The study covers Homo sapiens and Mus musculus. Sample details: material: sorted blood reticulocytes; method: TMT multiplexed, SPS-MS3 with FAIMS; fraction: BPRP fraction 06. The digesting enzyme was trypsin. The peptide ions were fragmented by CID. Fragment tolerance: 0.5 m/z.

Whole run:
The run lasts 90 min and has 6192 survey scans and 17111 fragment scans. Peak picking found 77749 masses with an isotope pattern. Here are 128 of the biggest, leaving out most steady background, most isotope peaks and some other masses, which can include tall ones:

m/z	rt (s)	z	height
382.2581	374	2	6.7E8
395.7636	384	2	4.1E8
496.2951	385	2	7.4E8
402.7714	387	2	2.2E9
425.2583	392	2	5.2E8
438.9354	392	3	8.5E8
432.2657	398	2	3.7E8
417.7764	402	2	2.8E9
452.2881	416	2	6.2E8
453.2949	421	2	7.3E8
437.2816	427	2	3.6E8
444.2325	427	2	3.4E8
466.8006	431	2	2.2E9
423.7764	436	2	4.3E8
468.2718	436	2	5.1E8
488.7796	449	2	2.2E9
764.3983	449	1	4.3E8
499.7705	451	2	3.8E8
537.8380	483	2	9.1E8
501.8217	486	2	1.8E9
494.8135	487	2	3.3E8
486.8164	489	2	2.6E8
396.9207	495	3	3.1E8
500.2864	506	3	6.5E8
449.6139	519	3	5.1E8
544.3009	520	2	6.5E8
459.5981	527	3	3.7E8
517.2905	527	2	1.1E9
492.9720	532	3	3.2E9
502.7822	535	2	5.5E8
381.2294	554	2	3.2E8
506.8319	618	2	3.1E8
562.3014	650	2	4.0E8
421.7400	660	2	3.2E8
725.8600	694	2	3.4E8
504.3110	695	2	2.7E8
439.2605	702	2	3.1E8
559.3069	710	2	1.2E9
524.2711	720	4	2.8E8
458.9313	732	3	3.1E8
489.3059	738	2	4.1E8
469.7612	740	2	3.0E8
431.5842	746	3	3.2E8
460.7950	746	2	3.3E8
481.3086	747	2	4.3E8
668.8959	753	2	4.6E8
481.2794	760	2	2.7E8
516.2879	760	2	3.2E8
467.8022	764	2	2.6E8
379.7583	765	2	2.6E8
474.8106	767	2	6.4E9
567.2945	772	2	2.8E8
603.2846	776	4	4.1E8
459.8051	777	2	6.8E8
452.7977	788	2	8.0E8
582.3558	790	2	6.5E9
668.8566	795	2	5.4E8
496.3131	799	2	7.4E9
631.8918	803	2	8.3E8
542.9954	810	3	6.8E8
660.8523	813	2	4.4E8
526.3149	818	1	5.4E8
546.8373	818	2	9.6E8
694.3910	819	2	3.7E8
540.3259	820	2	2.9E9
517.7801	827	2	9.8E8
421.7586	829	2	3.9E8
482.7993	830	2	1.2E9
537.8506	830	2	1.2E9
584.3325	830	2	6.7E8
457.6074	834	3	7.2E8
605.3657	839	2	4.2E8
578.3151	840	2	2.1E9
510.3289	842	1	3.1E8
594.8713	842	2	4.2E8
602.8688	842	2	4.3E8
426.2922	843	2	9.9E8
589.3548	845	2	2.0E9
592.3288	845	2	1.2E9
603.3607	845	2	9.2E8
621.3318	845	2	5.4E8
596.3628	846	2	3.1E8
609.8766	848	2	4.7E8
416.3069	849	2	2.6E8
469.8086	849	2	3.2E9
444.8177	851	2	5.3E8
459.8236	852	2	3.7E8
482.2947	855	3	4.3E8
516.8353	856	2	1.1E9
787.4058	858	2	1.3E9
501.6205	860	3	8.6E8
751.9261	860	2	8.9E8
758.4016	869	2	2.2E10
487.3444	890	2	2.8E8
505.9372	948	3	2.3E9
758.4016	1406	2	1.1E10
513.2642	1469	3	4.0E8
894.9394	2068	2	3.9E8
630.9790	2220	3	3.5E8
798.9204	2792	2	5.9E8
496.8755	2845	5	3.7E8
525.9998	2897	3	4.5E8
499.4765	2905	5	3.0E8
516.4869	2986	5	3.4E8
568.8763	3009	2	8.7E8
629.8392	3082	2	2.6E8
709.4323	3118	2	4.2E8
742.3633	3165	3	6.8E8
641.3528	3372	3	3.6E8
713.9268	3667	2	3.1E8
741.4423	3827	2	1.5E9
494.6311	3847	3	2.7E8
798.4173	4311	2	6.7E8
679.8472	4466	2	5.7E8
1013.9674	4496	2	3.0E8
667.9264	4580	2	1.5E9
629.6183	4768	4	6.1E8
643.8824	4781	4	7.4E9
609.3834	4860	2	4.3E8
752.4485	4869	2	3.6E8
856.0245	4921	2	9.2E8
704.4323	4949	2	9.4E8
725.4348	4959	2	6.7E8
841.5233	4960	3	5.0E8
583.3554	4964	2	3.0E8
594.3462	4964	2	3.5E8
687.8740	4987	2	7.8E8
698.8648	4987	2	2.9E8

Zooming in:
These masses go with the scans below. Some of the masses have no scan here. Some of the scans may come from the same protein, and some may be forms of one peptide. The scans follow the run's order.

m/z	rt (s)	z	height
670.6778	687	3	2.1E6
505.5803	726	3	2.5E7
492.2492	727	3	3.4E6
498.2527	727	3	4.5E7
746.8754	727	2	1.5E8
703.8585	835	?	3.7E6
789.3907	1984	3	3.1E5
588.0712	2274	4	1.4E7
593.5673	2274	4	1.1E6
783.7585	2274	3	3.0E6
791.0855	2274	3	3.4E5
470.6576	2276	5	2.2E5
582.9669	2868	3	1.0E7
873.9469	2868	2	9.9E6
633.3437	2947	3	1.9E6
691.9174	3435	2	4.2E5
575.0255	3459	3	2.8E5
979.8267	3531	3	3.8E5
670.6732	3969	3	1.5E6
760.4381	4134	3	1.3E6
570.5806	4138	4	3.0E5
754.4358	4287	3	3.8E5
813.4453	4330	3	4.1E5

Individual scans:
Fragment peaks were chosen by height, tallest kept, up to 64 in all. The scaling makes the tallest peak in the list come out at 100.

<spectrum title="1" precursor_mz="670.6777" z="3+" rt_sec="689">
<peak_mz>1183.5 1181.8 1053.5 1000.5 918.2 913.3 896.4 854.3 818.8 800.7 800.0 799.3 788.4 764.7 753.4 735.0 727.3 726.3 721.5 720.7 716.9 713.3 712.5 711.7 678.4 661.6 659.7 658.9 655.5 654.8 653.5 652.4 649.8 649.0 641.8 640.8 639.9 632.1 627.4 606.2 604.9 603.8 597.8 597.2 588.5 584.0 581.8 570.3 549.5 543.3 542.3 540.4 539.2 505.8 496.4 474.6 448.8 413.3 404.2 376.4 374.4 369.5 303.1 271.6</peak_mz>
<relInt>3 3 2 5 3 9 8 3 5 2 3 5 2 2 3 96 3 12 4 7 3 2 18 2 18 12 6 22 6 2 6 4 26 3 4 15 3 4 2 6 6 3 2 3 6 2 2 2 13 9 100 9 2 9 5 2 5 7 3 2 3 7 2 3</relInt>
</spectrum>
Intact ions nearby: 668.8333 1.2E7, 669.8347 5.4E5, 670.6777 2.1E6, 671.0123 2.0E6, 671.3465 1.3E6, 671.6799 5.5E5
Suggested sequence: [+229.1629]-EHLESANSNSGIPAAQR
Confidence in the match: almost certain, 99%
Not ruled out: none found
Source protein: C2 domain-containing protein 5 (C2cd5, Q7TPS5)
Ion assignments: 303.1 [y2] | 496.4 [b2] | 505.8 [b7^2] | 540.4 [b8-H2O^2] | 542.3 [y5] | 543.3 [y5 isotope] | 549.5 [b8^2] | 606.2 [b9^2] | 640.8 [b10-H2O^2] | 649.8 [b10^2] | 678.4 [b11^2] | 712.5 [y7] | 713.3 [y7 isotope] | 726.3 [b12-NH3^2 or b12-H2O^2] | 735.0 [b12^2] | 799.3 [y8] | 913.3 [y9] | 1000.5 [y10]

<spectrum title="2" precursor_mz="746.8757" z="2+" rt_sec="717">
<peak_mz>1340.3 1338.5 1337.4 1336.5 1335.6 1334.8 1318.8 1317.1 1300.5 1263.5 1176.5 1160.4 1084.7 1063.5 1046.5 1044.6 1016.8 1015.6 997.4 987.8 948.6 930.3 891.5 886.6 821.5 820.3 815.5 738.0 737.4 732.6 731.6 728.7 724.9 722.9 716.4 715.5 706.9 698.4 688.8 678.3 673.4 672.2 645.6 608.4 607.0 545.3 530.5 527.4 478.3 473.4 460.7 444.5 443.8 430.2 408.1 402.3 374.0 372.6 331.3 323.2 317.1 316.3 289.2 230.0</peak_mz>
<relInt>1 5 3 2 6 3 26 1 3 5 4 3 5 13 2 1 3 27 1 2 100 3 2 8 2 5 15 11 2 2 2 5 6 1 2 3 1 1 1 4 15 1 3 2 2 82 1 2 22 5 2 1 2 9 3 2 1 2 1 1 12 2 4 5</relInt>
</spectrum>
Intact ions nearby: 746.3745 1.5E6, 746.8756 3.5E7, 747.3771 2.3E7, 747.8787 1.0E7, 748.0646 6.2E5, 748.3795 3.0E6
Suggested sequence: [+229.1629]-SLDGAAAAESTDR
Confidence in the match: almost certain, 99%
Not ruled out: none found
Source protein: Protein 4.1 (Epb41, P48193)
Ion assignments: 289.2 [a1] | 317.1 [b1] | 430.2 [b2] | 478.3 [y4] | 545.3 [b3] | 673.4 [b5] | 678.3 [y6] | 738.0 [prec-H2O^2] | 815.5 [b7] | 820.3 [y8] | 886.6 [b8] | 948.6 [y10] | 1015.6 [b9] | 1046.5 [y11-NH3] | 1063.5 [y11] | 1084.7 [b10-H2O] | 1176.5 [y12] | 1300.5 [b12-H2O] | 1318.8 [b12]

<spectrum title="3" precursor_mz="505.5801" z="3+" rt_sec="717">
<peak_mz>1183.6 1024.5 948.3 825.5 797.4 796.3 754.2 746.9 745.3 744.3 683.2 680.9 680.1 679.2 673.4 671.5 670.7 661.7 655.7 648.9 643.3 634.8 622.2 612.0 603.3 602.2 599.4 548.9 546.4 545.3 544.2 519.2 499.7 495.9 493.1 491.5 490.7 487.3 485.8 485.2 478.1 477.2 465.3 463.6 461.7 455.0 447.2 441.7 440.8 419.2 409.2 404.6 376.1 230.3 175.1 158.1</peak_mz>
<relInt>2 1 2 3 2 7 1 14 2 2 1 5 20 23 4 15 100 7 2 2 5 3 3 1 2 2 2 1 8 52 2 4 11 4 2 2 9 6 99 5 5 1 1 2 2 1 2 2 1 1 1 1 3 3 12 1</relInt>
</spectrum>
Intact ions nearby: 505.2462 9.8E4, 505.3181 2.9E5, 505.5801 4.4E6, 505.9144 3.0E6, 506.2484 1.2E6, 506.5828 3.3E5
Against scan 2, the neutral mass is about 21.98 Da heavier. Shared peaks include that scan's b3, b5 and y4.
Suggested sequence: [+229.1629]-SLDGAAAAESTDR with a sodium ion in place of a proton (+21.982 Da); the site is not settled
Confidence in the match: highly likely, 90%
Not ruled out: none found
Source protein: Protein 4.1 (Epb41, P48193)
Ion assignments: 175.1 [y1] | 478.1 [y4] | 485.8 [y10^2] | 499.7 [prec-H2O^3] | 519.2 [b9^2] | 545.3 [b3] | 546.4 [b3 isotope] | 602.2 [b4] | 661.7 [b12-H2O^2] | 670.7 [b12^2] | 673.4 [b5]

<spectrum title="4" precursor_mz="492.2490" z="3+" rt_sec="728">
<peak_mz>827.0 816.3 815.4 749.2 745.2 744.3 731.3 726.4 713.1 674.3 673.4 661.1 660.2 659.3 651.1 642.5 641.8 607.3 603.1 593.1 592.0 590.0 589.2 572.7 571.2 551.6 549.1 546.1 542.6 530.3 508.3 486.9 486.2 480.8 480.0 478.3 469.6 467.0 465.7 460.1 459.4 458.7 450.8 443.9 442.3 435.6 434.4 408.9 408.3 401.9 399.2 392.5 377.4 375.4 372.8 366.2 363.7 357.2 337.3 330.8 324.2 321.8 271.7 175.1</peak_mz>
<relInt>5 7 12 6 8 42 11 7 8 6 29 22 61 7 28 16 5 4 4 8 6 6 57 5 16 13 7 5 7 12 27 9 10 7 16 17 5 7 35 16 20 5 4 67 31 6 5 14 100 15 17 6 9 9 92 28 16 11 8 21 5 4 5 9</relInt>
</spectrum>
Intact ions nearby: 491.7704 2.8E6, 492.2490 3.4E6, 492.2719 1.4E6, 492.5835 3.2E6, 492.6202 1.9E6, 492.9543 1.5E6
Suggested sequence: unidentified

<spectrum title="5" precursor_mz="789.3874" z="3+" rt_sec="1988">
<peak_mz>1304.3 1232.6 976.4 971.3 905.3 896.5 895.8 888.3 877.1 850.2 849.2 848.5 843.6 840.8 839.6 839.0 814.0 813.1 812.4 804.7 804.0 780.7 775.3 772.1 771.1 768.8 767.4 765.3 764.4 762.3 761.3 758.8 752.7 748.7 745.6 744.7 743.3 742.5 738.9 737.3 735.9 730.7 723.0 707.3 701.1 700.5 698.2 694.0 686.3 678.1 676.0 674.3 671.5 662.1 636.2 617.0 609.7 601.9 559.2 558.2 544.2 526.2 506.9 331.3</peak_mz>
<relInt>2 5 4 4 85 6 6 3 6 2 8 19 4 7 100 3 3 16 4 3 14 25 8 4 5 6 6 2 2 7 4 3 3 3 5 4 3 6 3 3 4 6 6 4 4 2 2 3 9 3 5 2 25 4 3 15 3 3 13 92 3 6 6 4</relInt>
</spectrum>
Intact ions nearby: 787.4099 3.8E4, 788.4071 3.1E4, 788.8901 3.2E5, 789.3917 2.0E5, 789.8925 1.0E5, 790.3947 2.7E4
Suggested sequence: [+229.1629]-TPPQEETGYYQTALPGNDR
Confidence in the match: highly likely, 90%
Not ruled out: none found
Source protein: Ubiquitin carboxyl-terminal hydrolase 25 (Usp25, P57080)
Ion assignments: 331.3 [b1] | 558.2 [y5] | 559.2 [y5 isotope] | 617.0 [b9^2] | 671.5 [y6] | 678.1 [y12^2] | 742.5 [y7] | 804.0 [b12-H2O^2] | 813.1 [b12^2] | 839.6 [b13-H2O^2] | 843.6 [y8] | 848.5 [b13^2 or y15-H2O^2] | 905.3 [b14^2] | 1232.6 [b9]

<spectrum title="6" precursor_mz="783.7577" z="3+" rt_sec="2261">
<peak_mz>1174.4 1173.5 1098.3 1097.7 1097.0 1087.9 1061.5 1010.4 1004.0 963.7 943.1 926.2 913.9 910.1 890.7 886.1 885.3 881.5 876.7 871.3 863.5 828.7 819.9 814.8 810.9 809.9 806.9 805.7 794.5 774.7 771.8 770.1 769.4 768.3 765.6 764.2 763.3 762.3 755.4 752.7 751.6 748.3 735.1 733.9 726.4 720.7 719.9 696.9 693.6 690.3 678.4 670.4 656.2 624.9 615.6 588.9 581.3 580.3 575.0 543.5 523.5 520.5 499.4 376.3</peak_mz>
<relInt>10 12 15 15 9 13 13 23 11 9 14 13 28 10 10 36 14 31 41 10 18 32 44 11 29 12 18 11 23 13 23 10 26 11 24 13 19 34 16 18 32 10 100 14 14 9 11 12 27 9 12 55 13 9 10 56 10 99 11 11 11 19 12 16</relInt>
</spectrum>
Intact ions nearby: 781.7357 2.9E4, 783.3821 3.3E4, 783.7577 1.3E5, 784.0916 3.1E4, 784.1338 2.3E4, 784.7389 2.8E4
Suggested sequence: [+229.1629]-IRPGEQEHYESTIGFK[+229.1629]
Confidence in the match: almost certain, 99%
Not ruled out: none found
Source protein: Protein 4.1 (Epb41, P48193)
Ion assignments: 376.3 [y1] | 499.4 [b2] | 520.5 [b7^2] | 580.3 [y3] | 581.3 [y3 isotope] | 588.9 [b8^2] | 670.4 [b9^2] | 735.1 [b10^2] | 769.4 [b11-H2O^2] | 794.5 [y5] | 819.9 [b12-H2O^2] | 828.7 [b12^2] | 863.5 [y6-H2O] | 881.5 [y6] | 913.9 [b14^2] | 926.2 [y14^2] | 1004.0 [y15^2] | 1010.4 [y7] | 1173.5 [y8] | 1174.4 [y8 isotope]

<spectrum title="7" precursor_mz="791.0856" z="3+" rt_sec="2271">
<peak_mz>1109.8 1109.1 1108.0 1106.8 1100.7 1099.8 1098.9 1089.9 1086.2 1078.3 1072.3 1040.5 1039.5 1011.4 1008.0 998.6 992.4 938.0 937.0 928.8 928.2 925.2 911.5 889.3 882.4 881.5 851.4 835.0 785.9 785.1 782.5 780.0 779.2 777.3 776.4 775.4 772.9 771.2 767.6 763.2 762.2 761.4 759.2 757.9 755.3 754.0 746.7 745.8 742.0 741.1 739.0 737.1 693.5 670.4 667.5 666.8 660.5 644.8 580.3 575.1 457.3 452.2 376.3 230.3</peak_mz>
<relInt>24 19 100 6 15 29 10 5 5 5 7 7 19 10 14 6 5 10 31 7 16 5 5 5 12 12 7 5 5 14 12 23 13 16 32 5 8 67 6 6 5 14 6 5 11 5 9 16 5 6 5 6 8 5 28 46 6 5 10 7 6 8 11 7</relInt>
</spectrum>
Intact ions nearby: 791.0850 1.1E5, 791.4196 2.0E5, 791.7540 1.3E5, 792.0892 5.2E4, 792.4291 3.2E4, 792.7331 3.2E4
Against scan 6, the neutral mass is about 21.98 Da heavier. The peaks in common include scan 6's b9^2, y1, y3 and y6. Shifted by that mass, divided by the ion's charge: that scan's b10^2 to 745.8, b14^2 to 925.2, y14^2 to 937.0.
Suggested sequence: [+229.1629]-IRPGEQEHYESTIGFK[+229.1629] and a sodium ion in place of a proton (+21.982 Da), position not fixed by the fragments
Confidence in the match: highly likely, 90%
Not ruled out: none found
Source protein: Protein 4.1 (Epb41, P48193)
Ion assignments: 376.3 [y1] | 580.3 [y3] | 666.8 [y9^2] | 670.4 [b9^2] | 693.5 [y4] | 745.8 [b10^2] | 776.4 [y5-H2O] | 777.3 [y5-H2O isotope] | 782.5 [b5] | 785.1 [prec-H2O^3] | 881.5 [y6] | 925.2 [b14^2] | 928.2 [y14-H2O^2] | 937.0 [y14^2] | 998.6 [b15^2] | 1039.5 [b7] | 1040.5 [b7 isotope]

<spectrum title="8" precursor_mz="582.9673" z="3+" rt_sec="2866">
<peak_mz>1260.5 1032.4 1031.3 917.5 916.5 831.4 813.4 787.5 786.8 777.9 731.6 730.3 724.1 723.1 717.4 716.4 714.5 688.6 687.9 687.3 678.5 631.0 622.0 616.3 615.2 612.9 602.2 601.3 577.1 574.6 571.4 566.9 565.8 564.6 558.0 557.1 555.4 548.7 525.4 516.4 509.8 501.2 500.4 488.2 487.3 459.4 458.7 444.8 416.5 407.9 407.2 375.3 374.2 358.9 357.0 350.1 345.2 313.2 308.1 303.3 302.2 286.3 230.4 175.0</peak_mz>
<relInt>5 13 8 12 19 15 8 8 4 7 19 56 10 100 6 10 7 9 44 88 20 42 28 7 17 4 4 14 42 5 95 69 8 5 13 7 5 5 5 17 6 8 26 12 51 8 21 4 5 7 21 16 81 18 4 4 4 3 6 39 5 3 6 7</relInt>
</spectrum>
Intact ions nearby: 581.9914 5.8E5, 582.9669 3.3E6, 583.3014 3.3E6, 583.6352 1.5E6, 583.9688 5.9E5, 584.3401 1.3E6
Suggested sequence: [+229.1629]-ELEEWDTQLAQR
Confidence in the match: almost certain, 99%
Not ruled out: none found
Source protein: Ubiquitin carboxyl-terminal hydrolase 25 (Usp25, P57080)
Ion assignments: 175.0 [y1] | 303.3 [y2] | 308.1 [y5^2] | 358.9 [y6^2] | 374.2 [y3] | 375.3 [y3 isotope] | 407.2 [y7-H2O^2] | 458.7 [b5^2] | 487.3 [y4] | 488.2 [y4 isotope] | 500.4 [y8-H2O^2] | 516.4 [b6^2] | 558.0 [b7-H2O^2] | 566.9 [b7^2] | 577.1 [prec-H2O^3] | 601.3 [b3] | 602.2 [b3 isotope] | 615.2 [y5] | 616.3 [y5 isotope] | 622.0 [b8-H2O^2] | 631.0 [b8^2] | 678.5 [b9-H2O^2] | 687.3 [b9^2] | 716.4 [y6] | 717.4 [y6 isotope] | 723.1 [b10^2] | 730.3 [b4] | 777.9 [b11-H2O^2] | 813.4 [y7-H2O] | 831.4 [y7] | 916.5 [b5] | 917.5 [b5 isotope] | 1031.3 [b6] | 1260.5 [b8]

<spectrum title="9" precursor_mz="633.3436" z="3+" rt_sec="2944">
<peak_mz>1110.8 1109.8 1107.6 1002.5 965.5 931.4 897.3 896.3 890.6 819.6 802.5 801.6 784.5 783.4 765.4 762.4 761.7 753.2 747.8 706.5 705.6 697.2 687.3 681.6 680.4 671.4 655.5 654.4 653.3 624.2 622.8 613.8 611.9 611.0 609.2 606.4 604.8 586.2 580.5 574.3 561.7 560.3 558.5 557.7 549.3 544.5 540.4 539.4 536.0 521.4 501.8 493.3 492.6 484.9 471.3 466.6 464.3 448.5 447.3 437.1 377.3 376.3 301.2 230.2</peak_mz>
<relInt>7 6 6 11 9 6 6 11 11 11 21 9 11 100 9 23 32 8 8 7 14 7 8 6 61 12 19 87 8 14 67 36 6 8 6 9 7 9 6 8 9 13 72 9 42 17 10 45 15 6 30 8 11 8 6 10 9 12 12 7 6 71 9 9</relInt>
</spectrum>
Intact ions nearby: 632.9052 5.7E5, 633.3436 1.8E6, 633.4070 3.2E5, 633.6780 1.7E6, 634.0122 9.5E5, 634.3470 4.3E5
Suggested sequence: TDK[+229.1629]LDEALEDYK[+229.1629]
Confidence in the match: almost certain, 99%
Not ruled out: none found
Source protein: Tetratricopeptide repeat protein 1 (Ttc1, Q91Z38)
Ion assignments: 376.3 [y1] | 377.3 [y1 isotope] | 466.6 [b6^2] | 501.8 [b7^2] | 521.4 [y2-H2O] | 539.4 [y2] | 540.4 [y2 isotope] | 558.5 [b8^2] | 574.3 [b3] | 606.4 [y8^2] | 613.8 [b9-H2O^2] | 622.8 [b9^2] | 654.4 [y3] | 655.5 [y3 isotope] | 671.4 [b10-H2O^2] | 680.4 [b10^2] | 761.7 [b11^2] | 765.4 [y4-H2O] | 783.4 [y4] | 802.5 [b5] | 931.4 [b6] | 1002.5 [b7]

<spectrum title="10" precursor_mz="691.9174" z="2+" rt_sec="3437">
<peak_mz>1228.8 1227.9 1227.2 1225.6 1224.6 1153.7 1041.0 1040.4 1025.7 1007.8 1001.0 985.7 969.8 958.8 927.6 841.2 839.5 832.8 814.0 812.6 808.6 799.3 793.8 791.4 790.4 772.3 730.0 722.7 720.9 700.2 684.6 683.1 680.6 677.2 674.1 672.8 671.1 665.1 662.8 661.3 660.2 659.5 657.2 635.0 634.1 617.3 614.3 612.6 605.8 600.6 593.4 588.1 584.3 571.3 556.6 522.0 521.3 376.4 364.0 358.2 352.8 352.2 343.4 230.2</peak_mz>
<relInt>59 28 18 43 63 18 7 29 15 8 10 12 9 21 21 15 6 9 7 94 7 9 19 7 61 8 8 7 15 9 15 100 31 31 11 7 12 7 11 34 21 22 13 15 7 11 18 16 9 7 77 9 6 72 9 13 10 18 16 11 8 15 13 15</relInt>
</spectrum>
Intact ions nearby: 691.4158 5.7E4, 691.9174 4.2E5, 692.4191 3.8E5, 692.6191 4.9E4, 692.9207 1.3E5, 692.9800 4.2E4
Suggested sequence: [+229.1629]-IIDEVVSK[+229.1629] with a sodium ion in place of a proton (+21.982 Da) (unlocalised)
Confidence in the match: more likely than not, 70%
Not ruled out: none found
Source protein: BAG family molecular chaperone regulator 2 (Bag2, Q91YN9), if the peptide is right
Ion assignments: 343.4 [b1] | 358.2 [y1-H2O] | 376.4 [y1] | 571.3 [b3] | 661.3 [y4] | 683.1 [prec-H2O^2] | 812.6 [y5] | 927.6 [y6] | 1040.4 [y7]

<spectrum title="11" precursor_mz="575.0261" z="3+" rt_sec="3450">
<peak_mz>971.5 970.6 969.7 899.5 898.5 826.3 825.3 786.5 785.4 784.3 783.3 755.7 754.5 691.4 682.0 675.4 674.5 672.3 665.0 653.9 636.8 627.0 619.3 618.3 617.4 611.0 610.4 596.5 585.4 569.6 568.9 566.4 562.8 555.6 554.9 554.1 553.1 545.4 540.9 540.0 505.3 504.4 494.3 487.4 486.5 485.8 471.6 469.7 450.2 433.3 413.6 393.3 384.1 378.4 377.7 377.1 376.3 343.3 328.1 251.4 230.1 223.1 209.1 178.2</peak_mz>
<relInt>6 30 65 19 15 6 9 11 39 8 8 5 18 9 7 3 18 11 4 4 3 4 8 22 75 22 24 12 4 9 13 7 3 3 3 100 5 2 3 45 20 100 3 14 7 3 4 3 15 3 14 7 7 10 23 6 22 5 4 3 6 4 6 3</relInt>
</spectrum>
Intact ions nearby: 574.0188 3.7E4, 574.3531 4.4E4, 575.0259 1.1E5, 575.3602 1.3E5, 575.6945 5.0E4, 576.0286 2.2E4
Suggested sequence: [+229.1629]-LQGGSILAHIQK[+229.1629]
Confidence in the match: almost certain, 99%
Not ruled out: none found
Source protein: MAP kinase-interacting serine/threonine-protein kinase 1 (Mknk1, O08605)
Ion assignments: 343.3 [b1] | 376.3 [y1] | 377.1 [y1 isotope] | 377.7 [y4^2] | 413.6 [y5^2] | 450.2 [b7^2] | 469.7 [y6^2] | 487.4 [y2-NH3] | 504.4 [y2] | 505.3 [y2 isotope] | 554.1 [b9^2] | 585.4 [b4] | 610.4 [b10^2] | 617.4 [y3] | 618.3 [y3 isotope] | 627.0 [y10^2] | 672.3 [b5] | 674.5 [b11^2] | 691.4 [y11^2] | 754.5 [y4] | 755.7 [y4 isotope] | 785.4 [b6] | 786.5 [b6 isotope] | 825.3 [y5] | 898.5 [b7] | 969.7 [b8] | 970.6 [b8 isotope]

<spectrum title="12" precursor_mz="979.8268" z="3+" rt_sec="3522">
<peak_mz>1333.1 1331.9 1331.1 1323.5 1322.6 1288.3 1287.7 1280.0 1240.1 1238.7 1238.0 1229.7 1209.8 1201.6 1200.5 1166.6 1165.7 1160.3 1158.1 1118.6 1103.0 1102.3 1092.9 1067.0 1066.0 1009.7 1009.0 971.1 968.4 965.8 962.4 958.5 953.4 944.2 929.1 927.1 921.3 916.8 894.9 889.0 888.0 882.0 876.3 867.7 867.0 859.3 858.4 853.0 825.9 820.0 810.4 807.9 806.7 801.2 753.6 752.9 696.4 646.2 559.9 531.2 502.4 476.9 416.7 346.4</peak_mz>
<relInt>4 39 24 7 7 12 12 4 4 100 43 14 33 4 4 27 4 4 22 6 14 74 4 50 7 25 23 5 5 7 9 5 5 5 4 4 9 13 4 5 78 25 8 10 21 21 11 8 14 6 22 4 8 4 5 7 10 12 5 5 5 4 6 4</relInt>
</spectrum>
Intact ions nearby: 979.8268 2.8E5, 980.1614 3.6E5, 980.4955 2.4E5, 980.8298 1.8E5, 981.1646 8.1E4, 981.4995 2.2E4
Suggested sequence: YISVGSQADANVIDLTGDDK[+229.1629]DDLQR
Confidence in the match: almost certain, 99%
Not ruled out: none found
Source protein: Ubiquitin carboxyl-terminal hydrolase 25 (Usp25, P57080)
Ion assignments: 531.2 [y4] | 559.9 [y7^2] | 646.2 [y5] | 696.4 [y10^2] | 752.9 [y11^2] | 810.4 [y12^2] | 825.9 [y21^3] | 867.0 [y13^2] | 888.0 [y23^3] | 916.8 [y14^2] | 921.3 [b9] | 1009.0 [y16^2] | 1067.0 [y17^2] | 1102.3 [y18^2] | 1118.6 [y7] | 1166.6 [y19^2] | 1209.8 [y20^2] | 1238.0 [y21^2] | 1287.7 [y22^2] | 1331.1 [y23^2]

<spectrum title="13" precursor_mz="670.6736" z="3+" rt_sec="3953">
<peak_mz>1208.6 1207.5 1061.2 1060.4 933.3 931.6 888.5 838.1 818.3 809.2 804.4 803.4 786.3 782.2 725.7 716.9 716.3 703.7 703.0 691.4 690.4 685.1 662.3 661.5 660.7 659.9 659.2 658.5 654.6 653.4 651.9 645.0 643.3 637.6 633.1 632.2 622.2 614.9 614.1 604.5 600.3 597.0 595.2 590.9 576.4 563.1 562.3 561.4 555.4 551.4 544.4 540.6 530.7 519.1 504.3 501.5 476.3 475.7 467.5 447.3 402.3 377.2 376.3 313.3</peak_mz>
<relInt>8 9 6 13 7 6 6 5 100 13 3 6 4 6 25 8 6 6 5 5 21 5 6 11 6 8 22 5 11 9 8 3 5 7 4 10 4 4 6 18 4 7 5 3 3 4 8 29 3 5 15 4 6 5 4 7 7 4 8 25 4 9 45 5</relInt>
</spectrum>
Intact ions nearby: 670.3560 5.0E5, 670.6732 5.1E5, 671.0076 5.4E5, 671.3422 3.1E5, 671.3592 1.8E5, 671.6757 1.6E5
Suggested sequence: SM[+15.9949]TPAQADLEFLENAK[+229.1629]
Confidence in the match: almost certain, 99%
Not ruled out: none found
Source protein: Protein 4.1 (Epb41, P48193)
Ion assignments: 376.3 [y1] | 377.2 [y1 isotope] | 447.3 [y2] | 504.3 [b5] | 530.7 [b10^2] | 561.4 [y3] | 562.3 [y3 isotope] | 597.0 [y8^2] | 604.5 [b11^2] | 632.2 [b6] | 633.1 [b6 isotope] | 654.6 [y9^2] | 690.4 [y4] | 691.4 [y4 isotope] | 725.7 [b13^2] | 803.4 [y5] | 804.4 [y5 isotope] | 818.3 [b8] | 838.1 [y13^2] | 888.5 [y14^2] | 1060.4 [b10] | 1061.2 [b10 isotope] | 1207.5 [b11] | 1208.6 [b11 isotope]

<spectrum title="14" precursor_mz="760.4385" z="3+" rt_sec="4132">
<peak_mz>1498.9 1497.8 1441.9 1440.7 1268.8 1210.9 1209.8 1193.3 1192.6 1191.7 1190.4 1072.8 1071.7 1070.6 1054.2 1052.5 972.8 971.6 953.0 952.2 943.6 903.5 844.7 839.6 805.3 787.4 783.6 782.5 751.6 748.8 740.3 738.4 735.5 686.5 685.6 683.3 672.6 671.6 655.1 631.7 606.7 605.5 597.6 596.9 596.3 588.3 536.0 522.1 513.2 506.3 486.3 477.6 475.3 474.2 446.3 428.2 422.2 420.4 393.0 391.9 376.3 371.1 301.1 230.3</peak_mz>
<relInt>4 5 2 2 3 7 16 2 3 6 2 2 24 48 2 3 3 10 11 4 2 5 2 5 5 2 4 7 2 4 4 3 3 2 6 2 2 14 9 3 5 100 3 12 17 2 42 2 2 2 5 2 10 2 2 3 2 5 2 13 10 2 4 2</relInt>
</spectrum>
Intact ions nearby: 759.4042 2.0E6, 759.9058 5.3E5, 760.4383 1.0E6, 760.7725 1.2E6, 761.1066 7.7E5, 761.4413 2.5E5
Suggested sequence: [+229.1629]-TLNIN[+0.9840]GQVPTGDGPPLVK[+229.1629]
Confidence in the match: highly likely, 90%
Not ruled out: [+229.1629]-TLN[+0.9840]INGQVPTGDGPPLVK[+229.1629], less likely, 5%
The site of the modification is ambiguous.
Source protein: Protein 4.1 (Epb41, P48193)
Ion assignments under the best match: 376.3 [y1] | 391.9 [y5^2] | 420.4 [y6^2] | 475.3 [y2] | 506.3 [y8^2] | 536.0 [b8^2] | 588.3 [y3] | 596.3 [y10-H2O^2] | 605.5 [y10^2] | 655.1 [y11^2] | 671.6 [b4] | 672.6 [b4 isotope] | 685.6 [y4] | 686.5 [y4 isotope] | 782.5 [y5] | 783.6 [y5 isotope] | 805.3 [y14^2] | 839.6 [y6] | 953.0 [b17^2] | 971.6 [b7] | 1070.6 [b8] | 1071.7 [b8 isotope] | 1191.7 [y10-H2O] | 1192.6 [y10-H2O isotope] | 1209.8 [y10] | 1210.9 [y10 isotope] | 1268.8 [b10] | 1440.7 [b12] | 1497.8 [b13] | 1498.9 [b13 isotope]

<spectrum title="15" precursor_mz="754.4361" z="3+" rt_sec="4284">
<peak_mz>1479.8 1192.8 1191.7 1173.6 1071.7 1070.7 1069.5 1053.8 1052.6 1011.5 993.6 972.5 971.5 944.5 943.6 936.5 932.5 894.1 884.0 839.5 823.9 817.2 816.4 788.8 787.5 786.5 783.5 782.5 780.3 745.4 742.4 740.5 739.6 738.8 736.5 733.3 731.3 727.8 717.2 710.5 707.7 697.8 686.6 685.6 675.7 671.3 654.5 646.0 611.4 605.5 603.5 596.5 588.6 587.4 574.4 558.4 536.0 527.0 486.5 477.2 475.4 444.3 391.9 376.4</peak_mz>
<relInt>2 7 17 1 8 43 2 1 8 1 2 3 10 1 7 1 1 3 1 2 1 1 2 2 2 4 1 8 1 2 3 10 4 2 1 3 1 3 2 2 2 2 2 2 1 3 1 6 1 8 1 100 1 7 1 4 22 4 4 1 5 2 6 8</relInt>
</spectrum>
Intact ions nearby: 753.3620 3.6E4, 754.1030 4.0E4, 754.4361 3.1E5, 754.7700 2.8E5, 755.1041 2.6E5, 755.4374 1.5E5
Suggested sequence: [+229.1629]-TLNINGQ[-17.0265]VPTGDGPPLVK[+229.1629]
Confidence in the match: about even, 50%
Not ruled out: [+229.1629]-TLNIN[-17.0265]GQVPTGDGPPLVK[+229.1629], less likely, 20%
The site of the modification is ambiguous.
Source protein: Protein 4.1 (Epb41, P48193), if the peptide is right
Ion assignments under the best match: 376.4 [y1] | 391.9 [y5^2] | 475.4 [y2] | 558.4 [b3] | 596.5 [y10-H2O^2] | 605.5 [y10^2] | 671.3 [b4] | 685.6 [y4] | 710.5 [y12^2] | 738.8 [y13^2] | 740.5 [b13^2] | 782.5 [y5] | 783.5 [y5 isotope] | 839.5 [y6] | 894.1 [b16^2] | 943.6 [b17^2] | 993.6 [y8-H2O] | 1052.6 [b8] | 1191.7 [y10-H2O] | 1192.8 [y10-H2O isotope]

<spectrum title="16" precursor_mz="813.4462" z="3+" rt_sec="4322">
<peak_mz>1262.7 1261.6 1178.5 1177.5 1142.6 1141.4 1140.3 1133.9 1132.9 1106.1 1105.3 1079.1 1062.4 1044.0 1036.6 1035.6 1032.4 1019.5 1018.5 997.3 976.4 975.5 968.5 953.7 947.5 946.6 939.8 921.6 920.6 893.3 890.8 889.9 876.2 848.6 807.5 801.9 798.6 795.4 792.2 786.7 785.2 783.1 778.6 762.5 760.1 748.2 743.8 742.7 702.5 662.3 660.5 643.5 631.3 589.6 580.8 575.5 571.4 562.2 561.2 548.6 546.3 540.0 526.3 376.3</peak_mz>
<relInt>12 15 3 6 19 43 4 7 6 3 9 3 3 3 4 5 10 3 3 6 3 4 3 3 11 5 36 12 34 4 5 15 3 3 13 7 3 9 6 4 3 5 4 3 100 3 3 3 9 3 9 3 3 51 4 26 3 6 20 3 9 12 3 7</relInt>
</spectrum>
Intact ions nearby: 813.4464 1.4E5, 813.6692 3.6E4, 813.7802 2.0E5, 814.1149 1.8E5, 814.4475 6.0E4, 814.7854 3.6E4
Suggested sequence: [+229.1629]-SEDC[+57.0215]K[+229.1629]VPEDLFNGLK[+229.1629]
Confidence in the match: almost certain, 99%
Not ruled out: none found
Source protein: Tetratricopeptide repeat protein 1 (Ttc1, Q91Z38)
Ion assignments: 376.3 [y1] | 540.0 [b5^2] | 546.3 [y3] | 561.2 [b3] | 562.2 [b3 isotope] | 589.6 [b6^2] | 631.3 [y9^2] | 660.5 [y4] | 702.5 [b8^2] | 760.1 [b9^2] | 807.5 [y5] | 889.9 [b11^2] | 920.6 [y6] | 921.6 [y6 isotope] | 939.8 [y12^2] | 947.5 [b12^2] | 975.5 [b13^2] | 1018.5 [y7-NH3] | 1019.5 [y7-NH3 isotope] | 1032.4 [b14^2] | 1035.6 [y7] | 1261.6 [y9] | 1262.7 [y9 isotope]

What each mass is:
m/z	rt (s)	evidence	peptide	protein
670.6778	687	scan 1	[+229.1629]-EHLESANSNSGIPAAQR	C2cd5
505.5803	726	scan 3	[+229.1629]-SLDGAAAAESTDR with a sodium ion in place of a proton (+21.982 Da) (unlocalised)	Epb41
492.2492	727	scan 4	unknown	-
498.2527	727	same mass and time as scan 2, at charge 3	[+229.1629]-SLDGAAAAESTDR	Epb41
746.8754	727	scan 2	[+229.1629]-SLDGAAAAESTDR	Epb41
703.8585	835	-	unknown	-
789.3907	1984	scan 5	[+229.1629]-TPPQEETGYYQTALPGNDR	Usp25
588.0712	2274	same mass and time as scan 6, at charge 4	[+229.1629]-IRPGEQEHYESTIGFK[+229.1629]	Epb41
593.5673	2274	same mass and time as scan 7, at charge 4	[+229.1629]-IRPGEQEHYESTIGFK[+229.1629] + a sodium ion in place of a proton (+21.982 Da) (site open)	Epb41
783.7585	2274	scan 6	[+229.1629]-IRPGEQEHYESTIGFK[+229.1629]	Epb41
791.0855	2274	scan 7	[+229.1629]-IRPGEQEHYESTIGFK[+229.1629], carrying a sodium ion in place of a proton (+21.982 Da) at an undetermined site	Epb41
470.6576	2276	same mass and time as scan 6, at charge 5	[+229.1629]-IRPGEQEHYESTIGFK[+229.1629]	Epb41
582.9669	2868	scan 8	[+229.1629]-ELEEWDTQLAQR	Usp25
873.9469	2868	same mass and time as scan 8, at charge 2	[+229.1629]-ELEEWDTQLAQR	Usp25
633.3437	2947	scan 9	TDK[+229.1629]LDEALEDYK[+229.1629]	Ttc1
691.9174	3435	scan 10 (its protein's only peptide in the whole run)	[+229.1629]-IIDEVVSK[+229.1629] plus a sodium ion in place of a proton (+21.982 Da), site not determined (uncertain)	Bag2, if the peptide is right (rests on one peptide)
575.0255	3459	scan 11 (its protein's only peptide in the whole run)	[+229.1629]-LQGGSILAHIQK[+229.1629]	Mknk1 (rests on one peptide)
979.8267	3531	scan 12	YISVGSQADANVIDLTGDDK[+229.1629]DDLQR	Usp25
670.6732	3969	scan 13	SM[+15.9949]TPAQADLEFLENAK[+229.1629]	Epb41
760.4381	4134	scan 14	[+229.1629]-TLNIN[+0.9840]GQVPTGDGPPLVK[+229.1629] (site uncertain)	Epb41
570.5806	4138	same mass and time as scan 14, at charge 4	[+229.1629]-TLNIN[+0.9840]GQVPTGDGPPLVK[+229.1629] (site uncertain)	Epb41
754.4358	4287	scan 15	[+229.1629]-TLNINGQ[-17.0265]VPTGDGPPLVK[+229.1629] (only a guess)	Epb41, if the peptide is right
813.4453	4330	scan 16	[+229.1629]-SEDC[+57.0215]K[+229.1629]VPEDLFNGLK[+229.1629]	Ttc1

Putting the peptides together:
- Scans 2, 3, 6, 7, 13 and 14: 4 peptides of Protein 4.1 (Epb41, P48193). These scans cover residues 377-392, 452-467, 543-555 and 710-727 of its 858 residues. Scan 15 may belong here too.
- Scans 5, 8 and 12: 3 peptides of Ubiquitin carboxyl-terminal hydrolase 25 (Usp25, P57080). These scans cover residues 61-104 and 700-711 of its 1055 residues.
- Scans 9 and 16: 2 peptides of Tetratricopeptide repeat protein 1 (Ttc1, Q91Z38). These scans cover residues 5-19 and 202-213 of its 292 residues.